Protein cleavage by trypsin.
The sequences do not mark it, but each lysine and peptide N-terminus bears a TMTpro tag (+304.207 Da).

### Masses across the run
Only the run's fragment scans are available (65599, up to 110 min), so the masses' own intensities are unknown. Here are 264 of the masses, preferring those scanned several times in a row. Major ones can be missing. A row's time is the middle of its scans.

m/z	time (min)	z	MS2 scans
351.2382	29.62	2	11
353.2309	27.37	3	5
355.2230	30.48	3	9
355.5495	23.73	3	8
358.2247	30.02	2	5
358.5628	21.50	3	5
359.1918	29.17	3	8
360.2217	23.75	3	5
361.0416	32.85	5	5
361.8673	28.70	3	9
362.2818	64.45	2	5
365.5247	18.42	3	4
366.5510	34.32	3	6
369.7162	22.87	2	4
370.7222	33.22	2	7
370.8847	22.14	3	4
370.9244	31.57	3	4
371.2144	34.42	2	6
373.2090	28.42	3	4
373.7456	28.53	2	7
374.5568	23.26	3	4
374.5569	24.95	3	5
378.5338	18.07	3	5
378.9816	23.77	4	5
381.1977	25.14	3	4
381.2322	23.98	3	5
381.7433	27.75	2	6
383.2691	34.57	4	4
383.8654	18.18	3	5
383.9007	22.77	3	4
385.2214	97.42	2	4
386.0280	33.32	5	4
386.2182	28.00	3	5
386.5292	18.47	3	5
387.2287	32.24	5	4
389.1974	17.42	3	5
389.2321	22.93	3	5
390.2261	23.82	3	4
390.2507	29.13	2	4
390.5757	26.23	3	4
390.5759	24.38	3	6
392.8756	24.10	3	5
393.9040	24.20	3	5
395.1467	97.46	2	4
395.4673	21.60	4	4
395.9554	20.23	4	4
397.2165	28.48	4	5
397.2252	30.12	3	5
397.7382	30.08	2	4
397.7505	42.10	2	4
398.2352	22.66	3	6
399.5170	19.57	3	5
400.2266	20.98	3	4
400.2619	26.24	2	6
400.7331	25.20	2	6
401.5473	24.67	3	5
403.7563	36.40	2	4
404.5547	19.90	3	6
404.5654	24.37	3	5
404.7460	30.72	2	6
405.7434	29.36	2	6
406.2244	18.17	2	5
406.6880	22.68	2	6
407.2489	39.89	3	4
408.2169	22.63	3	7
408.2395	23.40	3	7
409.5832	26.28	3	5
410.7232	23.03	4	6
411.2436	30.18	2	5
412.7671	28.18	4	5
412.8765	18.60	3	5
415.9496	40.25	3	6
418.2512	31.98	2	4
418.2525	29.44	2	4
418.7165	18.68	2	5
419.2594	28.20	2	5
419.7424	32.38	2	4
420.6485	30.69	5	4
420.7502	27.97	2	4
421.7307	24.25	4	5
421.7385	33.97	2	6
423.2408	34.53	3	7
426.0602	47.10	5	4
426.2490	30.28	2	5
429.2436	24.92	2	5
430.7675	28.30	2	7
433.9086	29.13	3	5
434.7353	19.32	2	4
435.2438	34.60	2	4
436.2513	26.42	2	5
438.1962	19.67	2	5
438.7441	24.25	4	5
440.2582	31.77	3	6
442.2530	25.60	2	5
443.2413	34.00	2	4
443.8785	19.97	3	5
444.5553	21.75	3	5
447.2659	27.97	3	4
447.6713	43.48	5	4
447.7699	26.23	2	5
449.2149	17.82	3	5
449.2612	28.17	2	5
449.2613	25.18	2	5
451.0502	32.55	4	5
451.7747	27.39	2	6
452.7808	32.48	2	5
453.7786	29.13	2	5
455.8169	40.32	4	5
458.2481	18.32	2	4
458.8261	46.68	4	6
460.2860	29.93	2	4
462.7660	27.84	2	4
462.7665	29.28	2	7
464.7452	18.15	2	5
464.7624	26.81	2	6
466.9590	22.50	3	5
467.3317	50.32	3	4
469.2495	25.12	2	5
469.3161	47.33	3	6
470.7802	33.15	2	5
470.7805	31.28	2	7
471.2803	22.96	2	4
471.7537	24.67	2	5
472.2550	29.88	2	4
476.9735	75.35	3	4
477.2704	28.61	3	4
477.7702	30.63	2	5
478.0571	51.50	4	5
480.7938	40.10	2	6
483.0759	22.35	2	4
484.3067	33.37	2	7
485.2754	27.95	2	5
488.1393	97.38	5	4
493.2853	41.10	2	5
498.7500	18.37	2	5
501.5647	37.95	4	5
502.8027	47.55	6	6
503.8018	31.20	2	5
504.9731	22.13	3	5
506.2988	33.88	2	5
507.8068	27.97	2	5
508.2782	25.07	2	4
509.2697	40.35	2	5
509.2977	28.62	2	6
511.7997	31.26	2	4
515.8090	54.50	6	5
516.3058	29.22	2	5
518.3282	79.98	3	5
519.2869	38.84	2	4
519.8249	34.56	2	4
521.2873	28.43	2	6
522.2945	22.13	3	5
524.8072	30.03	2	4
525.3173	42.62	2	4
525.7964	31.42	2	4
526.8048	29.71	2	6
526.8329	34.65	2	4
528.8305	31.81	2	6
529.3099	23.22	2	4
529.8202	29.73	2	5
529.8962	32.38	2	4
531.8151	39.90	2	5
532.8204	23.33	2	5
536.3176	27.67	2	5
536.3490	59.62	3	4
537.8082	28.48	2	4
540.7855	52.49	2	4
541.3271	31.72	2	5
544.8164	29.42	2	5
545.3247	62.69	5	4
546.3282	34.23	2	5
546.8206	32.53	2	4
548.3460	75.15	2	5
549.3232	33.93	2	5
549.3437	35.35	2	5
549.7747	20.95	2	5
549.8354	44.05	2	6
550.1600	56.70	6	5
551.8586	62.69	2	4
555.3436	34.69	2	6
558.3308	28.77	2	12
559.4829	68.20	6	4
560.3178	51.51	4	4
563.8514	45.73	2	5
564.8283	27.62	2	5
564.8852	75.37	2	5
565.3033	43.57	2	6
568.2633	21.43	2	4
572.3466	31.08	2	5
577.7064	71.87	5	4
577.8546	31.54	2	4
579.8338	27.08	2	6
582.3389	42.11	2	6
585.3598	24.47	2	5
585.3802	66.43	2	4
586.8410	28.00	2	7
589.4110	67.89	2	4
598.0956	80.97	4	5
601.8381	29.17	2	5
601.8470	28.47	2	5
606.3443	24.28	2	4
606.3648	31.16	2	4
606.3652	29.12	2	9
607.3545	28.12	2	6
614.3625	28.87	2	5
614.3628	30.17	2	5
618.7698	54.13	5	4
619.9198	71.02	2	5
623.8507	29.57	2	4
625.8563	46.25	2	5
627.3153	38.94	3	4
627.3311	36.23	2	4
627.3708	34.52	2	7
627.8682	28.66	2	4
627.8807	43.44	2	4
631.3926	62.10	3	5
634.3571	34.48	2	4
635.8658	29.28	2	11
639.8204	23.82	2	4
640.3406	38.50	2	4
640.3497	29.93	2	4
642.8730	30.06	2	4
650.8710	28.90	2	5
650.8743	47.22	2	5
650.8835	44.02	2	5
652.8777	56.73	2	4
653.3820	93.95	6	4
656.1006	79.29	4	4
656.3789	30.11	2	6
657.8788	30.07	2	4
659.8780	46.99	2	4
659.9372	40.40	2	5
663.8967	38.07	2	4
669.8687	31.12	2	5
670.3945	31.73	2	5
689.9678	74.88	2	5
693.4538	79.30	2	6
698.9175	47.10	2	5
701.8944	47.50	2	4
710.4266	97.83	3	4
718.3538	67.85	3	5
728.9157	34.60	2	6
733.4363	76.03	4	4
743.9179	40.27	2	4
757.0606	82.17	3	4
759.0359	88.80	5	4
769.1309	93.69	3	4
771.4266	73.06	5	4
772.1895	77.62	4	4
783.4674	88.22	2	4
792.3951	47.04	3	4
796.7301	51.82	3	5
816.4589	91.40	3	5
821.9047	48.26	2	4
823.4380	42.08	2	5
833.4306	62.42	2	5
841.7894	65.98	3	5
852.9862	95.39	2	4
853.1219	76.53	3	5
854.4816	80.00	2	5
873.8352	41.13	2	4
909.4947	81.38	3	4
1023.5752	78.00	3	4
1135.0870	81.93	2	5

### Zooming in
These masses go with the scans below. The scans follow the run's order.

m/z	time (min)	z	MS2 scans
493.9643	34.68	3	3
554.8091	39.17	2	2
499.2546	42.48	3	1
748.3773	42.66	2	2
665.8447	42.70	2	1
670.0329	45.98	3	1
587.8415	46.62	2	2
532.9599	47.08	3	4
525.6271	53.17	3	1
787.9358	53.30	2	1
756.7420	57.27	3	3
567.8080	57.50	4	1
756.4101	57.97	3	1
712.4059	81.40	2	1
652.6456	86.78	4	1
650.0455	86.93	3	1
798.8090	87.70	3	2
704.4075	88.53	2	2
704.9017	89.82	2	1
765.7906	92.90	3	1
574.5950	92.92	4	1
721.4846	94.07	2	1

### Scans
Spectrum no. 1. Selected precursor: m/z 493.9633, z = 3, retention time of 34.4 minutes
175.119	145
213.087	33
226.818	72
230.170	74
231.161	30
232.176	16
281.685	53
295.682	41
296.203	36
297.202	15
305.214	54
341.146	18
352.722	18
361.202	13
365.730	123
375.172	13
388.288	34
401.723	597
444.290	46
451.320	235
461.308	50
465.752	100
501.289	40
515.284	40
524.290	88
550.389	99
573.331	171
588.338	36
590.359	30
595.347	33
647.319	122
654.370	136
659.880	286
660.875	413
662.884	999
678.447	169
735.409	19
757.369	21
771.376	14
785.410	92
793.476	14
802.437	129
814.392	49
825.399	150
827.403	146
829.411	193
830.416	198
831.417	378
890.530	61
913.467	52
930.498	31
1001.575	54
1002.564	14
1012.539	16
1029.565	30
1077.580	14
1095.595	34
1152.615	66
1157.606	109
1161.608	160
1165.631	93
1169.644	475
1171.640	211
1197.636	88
Call: REPDQVK
Posterior probability: 0.99
Assignments:
* 231.16 = b1^2+
* 295.68 = b2^2+
* 305.21 = cleaved tag
* 341.15 = internal PDQ
* 401.72 = b4^2+
* 451.32 = y1
* 465.75 = b5^2+
* 515.28 = b6^2+
* 550.39 = y2
* 573.33 = b2-NH3
* 590.36 = b2
* 678.45 = y3
* 785.41 = b4-NH3
* 793.48 = y4
* 802.44 = b4
* 890.53 = y5
* 913.47 = b5-NH3
* 930.50 = b5
* 1001.58 = a6
* 1012.54 = b6-NH3
* 1029.57 = b6

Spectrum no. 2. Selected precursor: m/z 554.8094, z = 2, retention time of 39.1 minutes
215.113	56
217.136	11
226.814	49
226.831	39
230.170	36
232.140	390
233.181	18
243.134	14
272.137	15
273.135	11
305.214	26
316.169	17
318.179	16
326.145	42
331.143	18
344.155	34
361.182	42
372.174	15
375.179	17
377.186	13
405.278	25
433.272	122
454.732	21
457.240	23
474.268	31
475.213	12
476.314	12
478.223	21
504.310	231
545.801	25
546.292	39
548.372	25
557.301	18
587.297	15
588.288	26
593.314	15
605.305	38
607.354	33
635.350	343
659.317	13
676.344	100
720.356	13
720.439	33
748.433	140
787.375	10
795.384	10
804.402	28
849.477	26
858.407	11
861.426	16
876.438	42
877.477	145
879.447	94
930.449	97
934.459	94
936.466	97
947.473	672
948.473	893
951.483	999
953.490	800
Call: QAMIEGR
Posterior probability: 0.99
Assignments:
* 215.11 = y2-NH3
* 232.14 = y2
* 305.21 = cleaved tag
* 316.17 = internal AMI
* 344.16 = y3-NH3
* 361.18 = y3
* 405.28 = a1
* 433.27 = b1
* 457.24 = y4-NH3
* 474.27 = y4
* 476.31 = a2
* 504.31 = b2
* 545.80 = precursor-H2O^2+
* 546.29 = precursor-NH3^2+
* 587.30 = y5-H2O
* 605.31 = y5
* 607.35 = a3
* 635.35 = b3
* 659.32 = y6-NH3
* 676.34 = y6
* 720.44 = a4
* 748.43 = b4
* 849.48 = a5
* 877.48 = b5

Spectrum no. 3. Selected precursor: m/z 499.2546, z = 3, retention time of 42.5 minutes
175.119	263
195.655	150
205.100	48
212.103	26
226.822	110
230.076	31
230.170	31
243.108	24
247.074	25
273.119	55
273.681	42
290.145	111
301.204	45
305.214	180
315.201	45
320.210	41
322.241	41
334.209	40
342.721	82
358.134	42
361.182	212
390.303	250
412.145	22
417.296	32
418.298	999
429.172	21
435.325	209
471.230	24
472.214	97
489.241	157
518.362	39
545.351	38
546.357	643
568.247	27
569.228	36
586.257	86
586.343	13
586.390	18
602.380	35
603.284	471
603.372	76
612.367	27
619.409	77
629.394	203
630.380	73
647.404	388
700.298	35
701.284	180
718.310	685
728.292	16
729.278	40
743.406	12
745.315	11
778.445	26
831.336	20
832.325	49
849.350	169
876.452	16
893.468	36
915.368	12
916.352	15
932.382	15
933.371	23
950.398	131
Call: IQTMDNQADR
Posterior probability: 0.99
Assignments:
* 175.12 = y1
* 230.08 = internal DN
* 243.11 = internal NQ
* 247.07 = internal MD
* 273.12 = y2-NH3
* 290.15 = y2
* 305.21 = cleaved tag
* 358.13 = internal DNQ
* 361.18 = y3
* 390.30 = a1
* 418.30 = b1
* 429.17 = internal DNQA
* 471.23 = y4-H2O
* 472.21 = y4-NH3
* 489.24 = y4
* 518.36 = a2
* 546.36 = b2
* 586.26 = y5-NH3
* 603.28 = y5
* 619.41 = a3
* 629.39 = b3-H2O
* 630.38 = b3-NH3
* 647.40 = b3
* 700.30 = y6-H2O
* 701.28 = y6-NH3
* 718.31 = y6
* 778.45 = b4
* 831.34 = y7-H2O
* 832.33 = y7-NH3
* 849.35 = y7
* 876.45 = b5-NH3
* 893.47 = b5
* 932.38 = y8-H2O
* 933.37 = y8-NH3
* 950.40 = y8

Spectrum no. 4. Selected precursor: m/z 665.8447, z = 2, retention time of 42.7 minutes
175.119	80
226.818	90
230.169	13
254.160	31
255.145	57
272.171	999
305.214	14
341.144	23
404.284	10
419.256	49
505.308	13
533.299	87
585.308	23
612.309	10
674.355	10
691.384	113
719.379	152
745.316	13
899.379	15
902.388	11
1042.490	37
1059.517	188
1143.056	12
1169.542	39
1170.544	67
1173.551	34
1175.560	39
Call: NNWPQDPR
Posterior probability: 0.98
Assignments:
* 175.12 = y1
* 254.16 = y2-H2O
* 255.15 = y2-NH3
* 272.17 = y2
* 305.21 = cleaved tag
* 341.14 = internal PQD
* 419.26 = b1
* 505.31 = a2
* 533.30 = b2
* 612.31 = y5
* 691.38 = a3
* 719.38 = b3
* 1042.49 = b6-NH3
* 1059.52 = b6

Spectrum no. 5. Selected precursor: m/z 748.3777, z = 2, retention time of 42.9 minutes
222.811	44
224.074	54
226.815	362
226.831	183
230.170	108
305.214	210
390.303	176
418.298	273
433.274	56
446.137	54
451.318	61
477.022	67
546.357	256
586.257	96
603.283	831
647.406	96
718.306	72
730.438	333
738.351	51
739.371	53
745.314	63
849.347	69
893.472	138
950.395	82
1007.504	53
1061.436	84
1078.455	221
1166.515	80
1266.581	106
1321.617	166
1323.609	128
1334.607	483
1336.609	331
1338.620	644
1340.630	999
The same neutral mass as scan 3, at another charge and at about the same time. Shared peaks include that scan's b1, b2, b3, b5, y5, y6, y7 and y8.
Call: IQTMDNQADR
Posterior probability: 0.99
Assignments:
* 305.21 = cleaved tag
* 390.30 = a1
* 418.30 = b1
* 546.36 = b2
* 586.26 = y5-NH3
* 603.28 = y5
* 647.41 = b3
* 718.31 = y6
* 739.37 = precursor-H2O^2+
* 849.35 = y7
* 893.47 = b5
* 950.40 = y8
* 1007.50 = b6
* 1061.44 = y9-NH3
* 1078.46 = y9
* 1321.62 = b9

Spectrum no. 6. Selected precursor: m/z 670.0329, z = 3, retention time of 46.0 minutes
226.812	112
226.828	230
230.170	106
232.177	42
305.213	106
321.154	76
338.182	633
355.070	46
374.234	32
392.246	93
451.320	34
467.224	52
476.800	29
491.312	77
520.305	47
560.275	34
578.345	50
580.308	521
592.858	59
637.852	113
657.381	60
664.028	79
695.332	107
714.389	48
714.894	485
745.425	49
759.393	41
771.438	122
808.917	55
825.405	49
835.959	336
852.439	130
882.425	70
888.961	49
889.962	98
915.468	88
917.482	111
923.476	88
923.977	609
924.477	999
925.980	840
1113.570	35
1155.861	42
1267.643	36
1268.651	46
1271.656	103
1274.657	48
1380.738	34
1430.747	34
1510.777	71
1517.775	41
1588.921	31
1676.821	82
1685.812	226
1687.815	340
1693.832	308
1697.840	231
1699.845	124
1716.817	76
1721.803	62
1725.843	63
Call: SVSSSKEDIEYR
Posterior probability: 0.99
Assignments:
* 305.21 = cleaved tag
* 321.15 = y2-NH3
* 338.18 = y2
* 392.25 = b1
* 467.22 = y3
* 491.31 = b2
* 578.35 = b3
* 580.31 = y4
* 592.86 = b6^2+
* 657.38 = b7^2+
* 664.03 = precursor-H2O^3+
* 695.33 = y5
* 714.89 = b8^2+
* 759.39 = y10^2+
* 771.44 = b9^2+
* 808.92 = y11^2+
* 835.96 = b10^2+
* 917.48 = b11^2+
* 1430.75 = y9
* 1517.78 = y10

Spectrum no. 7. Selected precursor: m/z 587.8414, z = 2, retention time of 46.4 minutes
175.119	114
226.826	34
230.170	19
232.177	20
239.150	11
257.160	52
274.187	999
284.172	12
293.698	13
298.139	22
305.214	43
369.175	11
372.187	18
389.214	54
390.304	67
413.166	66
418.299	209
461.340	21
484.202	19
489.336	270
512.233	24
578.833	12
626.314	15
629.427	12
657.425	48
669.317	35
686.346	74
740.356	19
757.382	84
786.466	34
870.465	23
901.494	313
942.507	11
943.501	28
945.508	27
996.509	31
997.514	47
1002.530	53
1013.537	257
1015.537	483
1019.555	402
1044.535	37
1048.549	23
Call: LAPAEDVR
Posterior probability: 0.99
Assignments:
* 175.12 = y1
* 257.16 = y2-NH3
* 274.19 = y2
* 298.14 = internal PAE
* 305.21 = cleaved tag
* 369.18 = internal APAE
* 372.19 = y3-NH3
* 389.21 = y3
* 390.30 = a1
* 413.17 = internal PAED
* 418.30 = b1
* 461.34 = a2
* 489.34 = b2
* 512.23 = internal PAEDV
* 578.83 = precursor-H2O^2+
* 629.43 = a4
* 657.43 = b4
* 669.32 = y6-NH3
* 686.35 = y6
* 740.36 = y7-NH3
* 757.38 = y7
* 786.47 = b5
* 901.49 = b6

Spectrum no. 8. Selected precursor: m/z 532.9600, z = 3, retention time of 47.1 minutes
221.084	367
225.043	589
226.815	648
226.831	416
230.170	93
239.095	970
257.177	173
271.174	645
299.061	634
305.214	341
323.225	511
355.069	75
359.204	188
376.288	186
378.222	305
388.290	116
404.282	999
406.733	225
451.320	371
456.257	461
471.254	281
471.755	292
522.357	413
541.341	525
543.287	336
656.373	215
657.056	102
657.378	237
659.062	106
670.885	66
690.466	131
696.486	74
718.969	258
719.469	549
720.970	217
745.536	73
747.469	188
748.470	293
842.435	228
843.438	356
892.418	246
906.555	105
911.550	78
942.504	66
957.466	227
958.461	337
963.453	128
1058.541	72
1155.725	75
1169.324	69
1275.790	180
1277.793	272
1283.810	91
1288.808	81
Call: VHVDGELSPPSR
Posterior probability: 0.99
Assignments:
* 271.17 = b2^2+
* 305.21 = cleaved tag
* 359.20 = y3
* 376.29 = a1
* 378.22 = b4^2+
* 404.28 = b1
* 406.73 = b5^2+
* 456.26 = y4
* 471.25 = b6^2+
* 471.76 = b6^2+ iso1
* 541.34 = b2
* 543.29 = y5
* 656.37 = y6
* 842.44 = y8
* 957.47 = y9

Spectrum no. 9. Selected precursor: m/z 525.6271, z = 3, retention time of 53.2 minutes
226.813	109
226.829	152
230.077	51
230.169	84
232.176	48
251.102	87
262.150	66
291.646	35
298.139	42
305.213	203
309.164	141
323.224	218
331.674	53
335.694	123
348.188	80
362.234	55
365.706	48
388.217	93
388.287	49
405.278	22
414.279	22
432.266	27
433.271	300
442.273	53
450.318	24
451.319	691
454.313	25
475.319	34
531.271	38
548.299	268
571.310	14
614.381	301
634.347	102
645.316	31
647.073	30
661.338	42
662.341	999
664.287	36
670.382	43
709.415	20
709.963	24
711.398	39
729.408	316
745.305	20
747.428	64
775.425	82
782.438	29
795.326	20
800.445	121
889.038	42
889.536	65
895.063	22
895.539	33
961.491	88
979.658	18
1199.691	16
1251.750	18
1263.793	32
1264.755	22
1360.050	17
Call: QDNLADYK
Posterior probability: 0.99
Assignments:
* 230.08 = internal DN
* 305.21 = cleaved tag
* 405.28 = a1
* 433.27 = b1
* 451.32 = y1
* 531.27 = b2-NH3
* 548.30 = b2
* 614.38 = y2
* 634.35 = a3
* 645.32 = b3-NH3
* 662.34 = b3
* 711.40 = y3-H2O
* 729.41 = y3
* 747.43 = a4
* 775.43 = b4
* 782.44 = y4-H2O
* 800.45 = y4
* 961.49 = b6

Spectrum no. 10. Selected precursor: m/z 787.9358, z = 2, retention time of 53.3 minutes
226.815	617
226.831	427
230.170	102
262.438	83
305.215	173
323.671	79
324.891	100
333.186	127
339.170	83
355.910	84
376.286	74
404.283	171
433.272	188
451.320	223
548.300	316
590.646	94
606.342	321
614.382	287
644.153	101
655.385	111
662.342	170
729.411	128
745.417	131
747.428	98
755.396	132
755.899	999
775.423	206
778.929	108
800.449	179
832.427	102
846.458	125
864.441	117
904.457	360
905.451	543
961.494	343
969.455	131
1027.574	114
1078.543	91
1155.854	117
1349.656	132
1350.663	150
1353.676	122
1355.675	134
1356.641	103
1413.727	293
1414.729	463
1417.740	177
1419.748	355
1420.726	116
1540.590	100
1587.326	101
Same neutral mass as scan 9, at another charge and at about the same time. Shared peaks include that scan's b2, b3, b4, b6, y1, y2, y3 and y4.
Call: QDNLADYK
Posterior probability: 0.99
Assignments:
* 305.22 = cleaved tag
* 433.27 = b1
* 451.32 = y1
* 548.30 = b2
* 614.38 = y2
* 662.34 = b3
* 729.41 = y3
* 747.43 = a4
* 775.42 = b4
* 778.93 = precursor-H2O^2+
* 800.45 = y4
* 846.46 = b5
* 961.49 = b6
* 1027.57 = y6

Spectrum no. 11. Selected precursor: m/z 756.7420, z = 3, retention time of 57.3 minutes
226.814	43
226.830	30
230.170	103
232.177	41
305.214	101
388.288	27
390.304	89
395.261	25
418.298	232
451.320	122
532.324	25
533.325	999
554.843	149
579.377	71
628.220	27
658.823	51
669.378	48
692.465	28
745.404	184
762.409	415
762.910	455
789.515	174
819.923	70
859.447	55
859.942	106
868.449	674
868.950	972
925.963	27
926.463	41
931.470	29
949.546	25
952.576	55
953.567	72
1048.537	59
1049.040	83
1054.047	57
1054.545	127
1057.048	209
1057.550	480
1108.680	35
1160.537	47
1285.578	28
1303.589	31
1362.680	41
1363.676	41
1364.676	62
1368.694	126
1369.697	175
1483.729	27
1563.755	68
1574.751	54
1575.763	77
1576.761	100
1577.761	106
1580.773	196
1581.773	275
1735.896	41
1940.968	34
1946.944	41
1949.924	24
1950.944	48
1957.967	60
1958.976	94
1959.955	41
Call: IDPN(deam)GENDRYPLQK
Posterior probability: 0.99
Assignments:
* 305.21 = cleaved tag
* 390.30 = a1
* 395.26 = y4^2+
* 418.30 = b1
* 451.32 = y1
* 533.33 = b2
* 554.84 = y6^2+
* 579.38 = y2
* 628.22 = internal PN(deam)GEND
* 658.82 = b9^2+
* 669.38 = y8^2+
* 692.47 = y3
* 745.40 = b4
* 762.41 = y10^2+
* 762.91 = y10^2+ iso1
* 789.52 = y4
* 819.92 = y11^2+
* 859.45 = y12-H2O^2+
* 859.94 = y12-NH3^2+
* 868.45 = y12^2+
* 868.95 = y12^2+ iso1
* 925.96 = y13^2+
* 926.46 = y13^2+ iso1
* 931.47 = b6
* 952.58 = y5
* 1108.68 = y6
* 1160.54 = b8
* 1576.76 = b11
* 1577.76 = b11 iso1
* 1735.90 = y12

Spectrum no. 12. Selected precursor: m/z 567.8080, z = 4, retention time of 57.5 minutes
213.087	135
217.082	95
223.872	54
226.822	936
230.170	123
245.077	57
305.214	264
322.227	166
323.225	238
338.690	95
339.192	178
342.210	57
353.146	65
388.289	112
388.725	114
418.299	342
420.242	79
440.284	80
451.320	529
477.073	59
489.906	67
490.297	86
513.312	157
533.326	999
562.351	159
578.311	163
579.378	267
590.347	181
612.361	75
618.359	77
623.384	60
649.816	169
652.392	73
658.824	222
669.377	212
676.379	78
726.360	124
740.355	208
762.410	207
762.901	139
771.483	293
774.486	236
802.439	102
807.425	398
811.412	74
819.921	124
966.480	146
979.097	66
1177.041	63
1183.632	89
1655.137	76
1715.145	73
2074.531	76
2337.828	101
Same neutral mass as scan 11, in a different charge state and at about the same time. The peaks in common include that scan's b1, b2, b9^2+, y1, y2, y8^2+, y10^2+ and y11^2+.
Call: IDPN(deam)GENDRYPLQK
Posterior probability: 0.95
Assignments:
* 305.21 = cleaved tag
* 418.30 = b1
* 451.32 = y1
* 533.33 = b2
* 562.35 = y2-NH3
* 579.38 = y2
* 612.36 = y7^2+
* 649.82 = b9-H2O^2+
* 658.82 = b9^2+
* 669.38 = y8^2+
* 740.36 = b10^2+
* 762.41 = y10^2+
* 811.41 = y11-NH3^2+
* 819.92 = y11^2+

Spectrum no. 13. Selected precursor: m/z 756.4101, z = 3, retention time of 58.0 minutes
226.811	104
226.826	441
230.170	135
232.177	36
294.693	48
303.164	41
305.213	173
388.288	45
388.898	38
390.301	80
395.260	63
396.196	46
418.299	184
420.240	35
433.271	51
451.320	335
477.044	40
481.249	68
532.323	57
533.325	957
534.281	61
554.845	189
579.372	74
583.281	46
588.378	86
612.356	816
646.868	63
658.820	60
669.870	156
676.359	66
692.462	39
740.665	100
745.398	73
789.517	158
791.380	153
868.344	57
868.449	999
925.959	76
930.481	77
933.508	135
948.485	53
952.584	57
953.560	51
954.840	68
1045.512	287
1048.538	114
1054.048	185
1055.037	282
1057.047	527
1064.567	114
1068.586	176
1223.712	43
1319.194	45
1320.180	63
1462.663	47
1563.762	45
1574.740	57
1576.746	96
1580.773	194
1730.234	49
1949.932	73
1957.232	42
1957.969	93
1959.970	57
Against scan 12, the neutral mass is about 0.99 Da lighter. Shared peaks include scan 12's b1, b2, y1, y2 and y7^2+.
Call: IDPNGENDRYPLQK
Posterior probability: 0.99
Assignments:
* 305.21 = cleaved tag
* 390.30 = a1
* 395.26 = y4^2+
* 418.30 = b1
* 451.32 = y1
* 533.33 = b2
* 554.85 = y6^2+
* 579.37 = y2
* 612.36 = y7^2+
* 692.46 = y3
* 789.52 = y4
* 930.48 = b6
* 952.58 = y5
* 1223.71 = y7

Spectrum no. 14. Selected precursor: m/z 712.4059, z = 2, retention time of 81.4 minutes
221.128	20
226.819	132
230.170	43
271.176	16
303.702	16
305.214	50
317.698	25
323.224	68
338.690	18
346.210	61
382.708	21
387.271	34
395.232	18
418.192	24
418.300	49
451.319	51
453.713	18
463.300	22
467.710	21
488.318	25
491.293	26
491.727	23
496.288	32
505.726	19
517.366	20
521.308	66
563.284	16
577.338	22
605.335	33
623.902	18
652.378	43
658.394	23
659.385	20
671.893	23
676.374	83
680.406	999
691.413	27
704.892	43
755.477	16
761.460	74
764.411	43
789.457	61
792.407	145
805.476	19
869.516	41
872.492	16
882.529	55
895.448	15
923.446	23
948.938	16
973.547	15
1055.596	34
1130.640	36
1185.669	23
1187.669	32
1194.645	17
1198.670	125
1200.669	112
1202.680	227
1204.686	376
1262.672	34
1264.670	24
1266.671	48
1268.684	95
Call: WNAIM(ox)TVLR
Posterior probability: 0.90
Assignments:
* 271.18 = y2-NH3
* 305.21 = cleaved tag
* 387.27 = y3
* 463.30 = a1
* 488.32 = y4
* 491.29 = b1
* 577.34 = a2
* 605.34 = b2
* 676.37 = b3
* 680.41 = precursor-CH4SO^2+
* 755.48 = y7-CH4SO
* 761.46 = a4
* 789.46 = b4
* 869.52 = y8-CH4SO
* 872.49 = b5-CH4SO
* 973.55 = b6-CH4SO

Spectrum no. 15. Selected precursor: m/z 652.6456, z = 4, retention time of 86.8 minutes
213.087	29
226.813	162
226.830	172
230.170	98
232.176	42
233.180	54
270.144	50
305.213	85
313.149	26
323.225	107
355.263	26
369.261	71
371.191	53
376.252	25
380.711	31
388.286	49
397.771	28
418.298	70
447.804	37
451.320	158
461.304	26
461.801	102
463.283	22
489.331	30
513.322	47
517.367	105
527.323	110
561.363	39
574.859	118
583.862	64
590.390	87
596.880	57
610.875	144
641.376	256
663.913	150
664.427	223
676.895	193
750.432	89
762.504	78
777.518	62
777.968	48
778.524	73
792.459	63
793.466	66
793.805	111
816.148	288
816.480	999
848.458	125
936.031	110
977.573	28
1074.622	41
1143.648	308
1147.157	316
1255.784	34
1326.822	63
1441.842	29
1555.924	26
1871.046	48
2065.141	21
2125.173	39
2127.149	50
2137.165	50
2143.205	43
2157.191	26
Call: KGQMLDAFQLFLKR
Posterior probability: 0.99
Assignments:
* 305.21 = cleaved tag
* 369.26 = b1^2+
* 397.77 = b2^2+
* 461.80 = b3^2+
* 527.32 = b4^2+
* 574.86 = b5-H2O^2+
* 583.86 = b5^2+
* 590.39 = y2-NH3
* 641.38 = b6^2+
* 663.91 = y8^2+
* 676.90 = b7^2+
* 750.43 = b8^2+
* 777.97 = y10^2+
* 936.03 = y13^2+
* 1255.78 = y7
* 1326.82 = y8
* 1441.84 = y9
* 1871.05 = y13

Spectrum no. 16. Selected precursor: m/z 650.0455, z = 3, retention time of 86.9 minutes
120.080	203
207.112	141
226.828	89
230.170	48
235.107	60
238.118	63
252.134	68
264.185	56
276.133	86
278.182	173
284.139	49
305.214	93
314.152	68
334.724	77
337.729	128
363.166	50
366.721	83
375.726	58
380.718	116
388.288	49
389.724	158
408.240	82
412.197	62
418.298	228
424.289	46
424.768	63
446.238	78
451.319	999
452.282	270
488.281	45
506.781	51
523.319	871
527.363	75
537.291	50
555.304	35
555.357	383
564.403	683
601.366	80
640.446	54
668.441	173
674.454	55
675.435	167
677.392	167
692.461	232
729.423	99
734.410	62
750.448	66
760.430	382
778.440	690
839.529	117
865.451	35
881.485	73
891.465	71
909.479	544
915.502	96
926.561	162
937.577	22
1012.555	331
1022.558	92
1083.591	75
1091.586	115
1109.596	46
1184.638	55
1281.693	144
Call: FAPGTMISFQLK
Posterior probability: 0.99
Assignments:
* 120.08 = immonium F
* 207.11 = internal SF-CO
* 235.11 = internal SF
* 276.13 = internal FQ
* 305.21 = cleaved tag
* 363.17 = internal SFQ
* 424.29 = a1
* 451.32 = y1
* 452.28 = b1
* 523.32 = b2
* 564.40 = y2
* 674.45 = y3-H2O
* 675.44 = y3-NH3
* 677.39 = b4
* 692.46 = y3
* 750.45 = a5
* 760.43 = b5-H2O
* 778.44 = b5
* 839.53 = y4
* 881.49 = a6
* 891.47 = b6-H2O
* 909.48 = b6
* 926.56 = y5
* 1022.56 = b7
* 1091.59 = b8-H2O
* 1109.60 = b8

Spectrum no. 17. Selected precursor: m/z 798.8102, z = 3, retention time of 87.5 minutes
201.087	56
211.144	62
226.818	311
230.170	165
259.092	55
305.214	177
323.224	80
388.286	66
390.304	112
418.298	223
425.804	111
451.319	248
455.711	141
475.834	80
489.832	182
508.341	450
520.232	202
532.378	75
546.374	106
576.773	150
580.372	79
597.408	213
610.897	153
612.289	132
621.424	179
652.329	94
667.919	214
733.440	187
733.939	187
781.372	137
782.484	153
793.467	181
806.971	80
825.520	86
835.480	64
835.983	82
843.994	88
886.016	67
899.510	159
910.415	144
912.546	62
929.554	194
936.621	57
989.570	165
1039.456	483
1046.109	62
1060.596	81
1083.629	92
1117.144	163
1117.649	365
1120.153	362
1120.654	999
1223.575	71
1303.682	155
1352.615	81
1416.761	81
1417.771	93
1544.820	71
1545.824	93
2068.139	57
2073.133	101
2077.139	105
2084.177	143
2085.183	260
Call: IKQLENMFGQPLLVR
Posterior probability: 0.99
Assignments:
* 305.21 = cleaved tag
* 390.30 = a1
* 418.30 = b1
* 425.80 = b2^2+
* 489.83 = b3^2+
* 546.37 = b4^2+
* 597.41 = y5
* 610.90 = b5^2+
* 667.92 = b6^2+
* 733.44 = b7^2+
* 733.94 = b7^2+ iso1
* 782.48 = y7
* 806.97 = b8^2+
* 835.48 = b9^2+
* 835.98 = b9^2+ iso1
* 899.51 = b10^2+
* 929.55 = y8
* 1060.60 = y9
* 1303.68 = y11
* 1416.76 = y12
* 1417.77 = y12 iso1
* 1544.82 = y13
* 1545.82 = y13 iso1

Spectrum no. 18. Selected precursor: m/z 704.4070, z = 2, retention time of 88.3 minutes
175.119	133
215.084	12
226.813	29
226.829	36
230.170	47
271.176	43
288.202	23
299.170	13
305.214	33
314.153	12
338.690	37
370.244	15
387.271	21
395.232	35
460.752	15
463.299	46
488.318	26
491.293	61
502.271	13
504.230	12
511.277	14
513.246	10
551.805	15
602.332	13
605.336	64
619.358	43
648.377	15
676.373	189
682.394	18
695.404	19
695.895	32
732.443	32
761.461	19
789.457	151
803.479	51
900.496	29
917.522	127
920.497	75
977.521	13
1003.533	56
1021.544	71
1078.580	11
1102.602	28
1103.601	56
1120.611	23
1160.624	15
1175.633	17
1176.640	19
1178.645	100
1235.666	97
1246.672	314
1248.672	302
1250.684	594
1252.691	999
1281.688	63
Relative to scan 14, this peptide measures about 16.00 Da lighter. The peaks in common include scan 14's b1, b2, b3, b4, y3 and y4.
Call: WNAIMTVLR
Posterior probability: 0.99
Assignments:
* 175.12 = y1
* 271.18 = y2-NH3
* 288.20 = y2
* 299.17 = internal NAI
* 305.21 = cleaved tag
* 370.24 = y3-NH3
* 387.27 = y3
* 463.30 = a1
* 488.32 = y4
* 491.29 = b1
* 602.33 = y5-NH3
* 605.34 = b2
* 619.36 = y5
* 648.38 = a3
* 676.37 = b3
* 695.40 = precursor-H2O^2+
* 695.90 = precursor-NH3^2+
* 732.44 = y6
* 761.46 = a4
* 789.46 = b4
* 803.48 = y7
* 900.50 = y8-NH3
* 917.52 = y8
* 920.50 = b5
* 1003.53 = b6-H2O
* 1021.54 = b6
* 1102.60 = b7-H2O
* 1120.61 = b7

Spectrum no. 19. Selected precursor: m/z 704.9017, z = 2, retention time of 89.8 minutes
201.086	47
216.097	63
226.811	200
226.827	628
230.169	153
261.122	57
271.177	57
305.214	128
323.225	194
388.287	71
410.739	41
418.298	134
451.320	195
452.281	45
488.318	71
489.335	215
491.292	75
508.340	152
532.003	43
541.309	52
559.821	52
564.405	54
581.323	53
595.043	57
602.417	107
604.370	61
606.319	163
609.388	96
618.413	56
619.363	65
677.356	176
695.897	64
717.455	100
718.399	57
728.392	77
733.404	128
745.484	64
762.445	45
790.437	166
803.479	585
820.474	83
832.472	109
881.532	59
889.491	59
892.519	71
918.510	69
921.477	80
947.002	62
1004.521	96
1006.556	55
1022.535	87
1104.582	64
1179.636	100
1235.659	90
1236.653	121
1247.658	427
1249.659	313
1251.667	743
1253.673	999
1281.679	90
Relative to scan 18, the neutral mass is about 0.99 Da heavier. Recurring here: that scan's b1, y4, y5 and y7. Moved by the same mass: that scan's b2 to 606.32, b3 to 677.36, b4 to 790.44, b5 to 921.48, b6 to 1022.54.
Call: WN(deam)AIMTVLR
Posterior probability: 0.99
Assignments:
* 271.18 = y2-NH3
* 305.21 = cleaved tag
* 488.32 = y4
* 491.29 = b1
* 606.32 = b2
* 619.36 = y5
* 677.36 = b3
* 695.90 = precursor-H2O^2+
* 762.45 = a4
* 790.44 = b4
* 803.48 = y7
* 918.51 = y8
* 921.48 = b5
* 1004.52 = b6-H2O
* 1022.54 = b6
* 1104.58 = b7-NH3

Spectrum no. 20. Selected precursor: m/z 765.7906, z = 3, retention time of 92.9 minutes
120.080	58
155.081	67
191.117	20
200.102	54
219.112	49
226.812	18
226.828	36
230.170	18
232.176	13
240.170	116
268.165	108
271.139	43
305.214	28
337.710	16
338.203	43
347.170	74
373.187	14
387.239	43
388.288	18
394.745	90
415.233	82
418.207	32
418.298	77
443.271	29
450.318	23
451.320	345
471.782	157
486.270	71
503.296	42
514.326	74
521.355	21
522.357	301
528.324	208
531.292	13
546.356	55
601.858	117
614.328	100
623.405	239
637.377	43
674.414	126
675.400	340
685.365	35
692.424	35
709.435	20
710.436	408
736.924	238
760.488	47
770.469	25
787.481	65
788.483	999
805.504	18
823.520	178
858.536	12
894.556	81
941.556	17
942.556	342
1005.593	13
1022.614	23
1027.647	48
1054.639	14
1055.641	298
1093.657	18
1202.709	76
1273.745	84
Call: IQELPGIFAQALSTAK
Posterior probability: 0.99
Assignments:
* 120.08 = immonium F
* 155.08 = internal PG
* 191.12 = internal FA-CO
* 200.10 = internal AQ
* 219.11 = internal FA
* 268.17 = internal LPG
* 271.14 = internal AQA
* 305.21 = cleaved tag
* 347.17 = internal FAQ
* 415.23 = internal PGIF
* 418.21 = internal FAQA
* 418.30 = b1
* 451.32 = y1
* 486.27 = internal PGIFA
* 503.30 = y7-NH3^2+
* 522.36 = y2
* 546.36 = b2
* 614.33 = internal PGIFAQ
* 623.41 = y3
* 675.40 = b3
* 692.42 = y4-H2O
* 710.44 = y4
* 760.49 = a4
* 770.47 = b4-H2O
* 788.48 = b4
* 805.50 = y5-H2O
* 823.52 = y5
* 894.56 = y6
* 942.56 = b6
* 1005.59 = y7-NH3
* 1022.61 = y7
* 1027.65 = a7
* 1055.64 = b7
* 1093.66 = y8
* 1202.71 = b8
* 1273.75 = b9

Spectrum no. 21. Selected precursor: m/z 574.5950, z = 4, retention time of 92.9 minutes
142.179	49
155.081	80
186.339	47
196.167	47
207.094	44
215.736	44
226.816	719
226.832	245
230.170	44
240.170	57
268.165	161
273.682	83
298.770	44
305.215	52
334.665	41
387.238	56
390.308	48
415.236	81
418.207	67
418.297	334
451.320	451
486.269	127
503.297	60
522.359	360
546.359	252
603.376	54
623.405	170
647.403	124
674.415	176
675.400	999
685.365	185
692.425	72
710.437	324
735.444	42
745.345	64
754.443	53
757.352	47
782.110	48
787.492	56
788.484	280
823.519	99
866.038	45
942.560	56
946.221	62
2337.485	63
Same neutral mass as scan 20, in a different charge state and at about the same time. Shared peaks include scan 20's b3, b4, b6, y1, y2, y3, y4 and y5.
Call: IQELPGIFAQALSTAK
Posterior probability: 0.99
Assignments:
* 155.08 = internal PG
* 268.17 = internal LPG
* 305.22 = cleaved tag
* 415.24 = internal PGIF
* 418.21 = internal FAQA
* 418.30 = b1
* 451.32 = y1
* 486.27 = internal PGIFA
* 503.30 = y7-NH3^2+
* 522.36 = y2
* 546.36 = b2
* 623.41 = y3
* 647.40 = a3
* 675.40 = b3
* 692.43 = y4-H2O
* 710.44 = y4
* 754.44 = y12^2+
* 788.48 = b4
* 823.52 = y5
* 942.56 = b6

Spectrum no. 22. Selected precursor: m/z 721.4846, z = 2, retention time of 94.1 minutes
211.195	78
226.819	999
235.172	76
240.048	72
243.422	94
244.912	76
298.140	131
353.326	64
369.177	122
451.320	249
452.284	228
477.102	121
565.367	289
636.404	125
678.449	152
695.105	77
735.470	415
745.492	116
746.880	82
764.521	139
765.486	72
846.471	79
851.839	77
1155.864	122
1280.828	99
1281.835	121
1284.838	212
Call: FLLSLLK
Posterior probability: 0.65
Lower-ranked matches: FLISLIK 0.10
Assignments for the leading candidate:
* 451.32 = y1
* 452.28 = b1
* 565.37 = b2
* 678.45 = b3
* 764.52 = y4
* 765.49 = b4

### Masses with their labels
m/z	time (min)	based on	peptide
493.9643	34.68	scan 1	REPDQVK
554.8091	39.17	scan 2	QAMIEGR
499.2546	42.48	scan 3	IQTMDNQADR
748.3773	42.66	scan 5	IQTMDNQADR
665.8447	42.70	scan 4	NNWPQDPR
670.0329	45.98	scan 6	SVSSSKEDIEYR
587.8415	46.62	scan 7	LAPAEDVR
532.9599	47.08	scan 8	VHVDGELSPPSR
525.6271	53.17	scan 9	QDNLADYK
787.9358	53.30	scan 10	QDNLADYK
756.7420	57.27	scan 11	IDPN(deam)GENDRYPLQK
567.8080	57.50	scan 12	IDPN(deam)GENDRYPLQK
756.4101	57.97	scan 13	IDPNGENDRYPLQK
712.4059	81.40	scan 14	WNAIM(ox)TVLR
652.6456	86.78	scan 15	KGQMLDAFQLFLKR
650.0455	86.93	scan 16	FAPGTMISFQLK
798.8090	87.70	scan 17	IKQLENMFGQPLLVR
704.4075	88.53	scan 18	WNAIMTVLR
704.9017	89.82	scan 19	WN(deam)AIMTVLR
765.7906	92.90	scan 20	IQELPGIFAQALSTAK
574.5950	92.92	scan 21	IQELPGIFAQALSTAK
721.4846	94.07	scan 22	FLLSLLK (uncertain)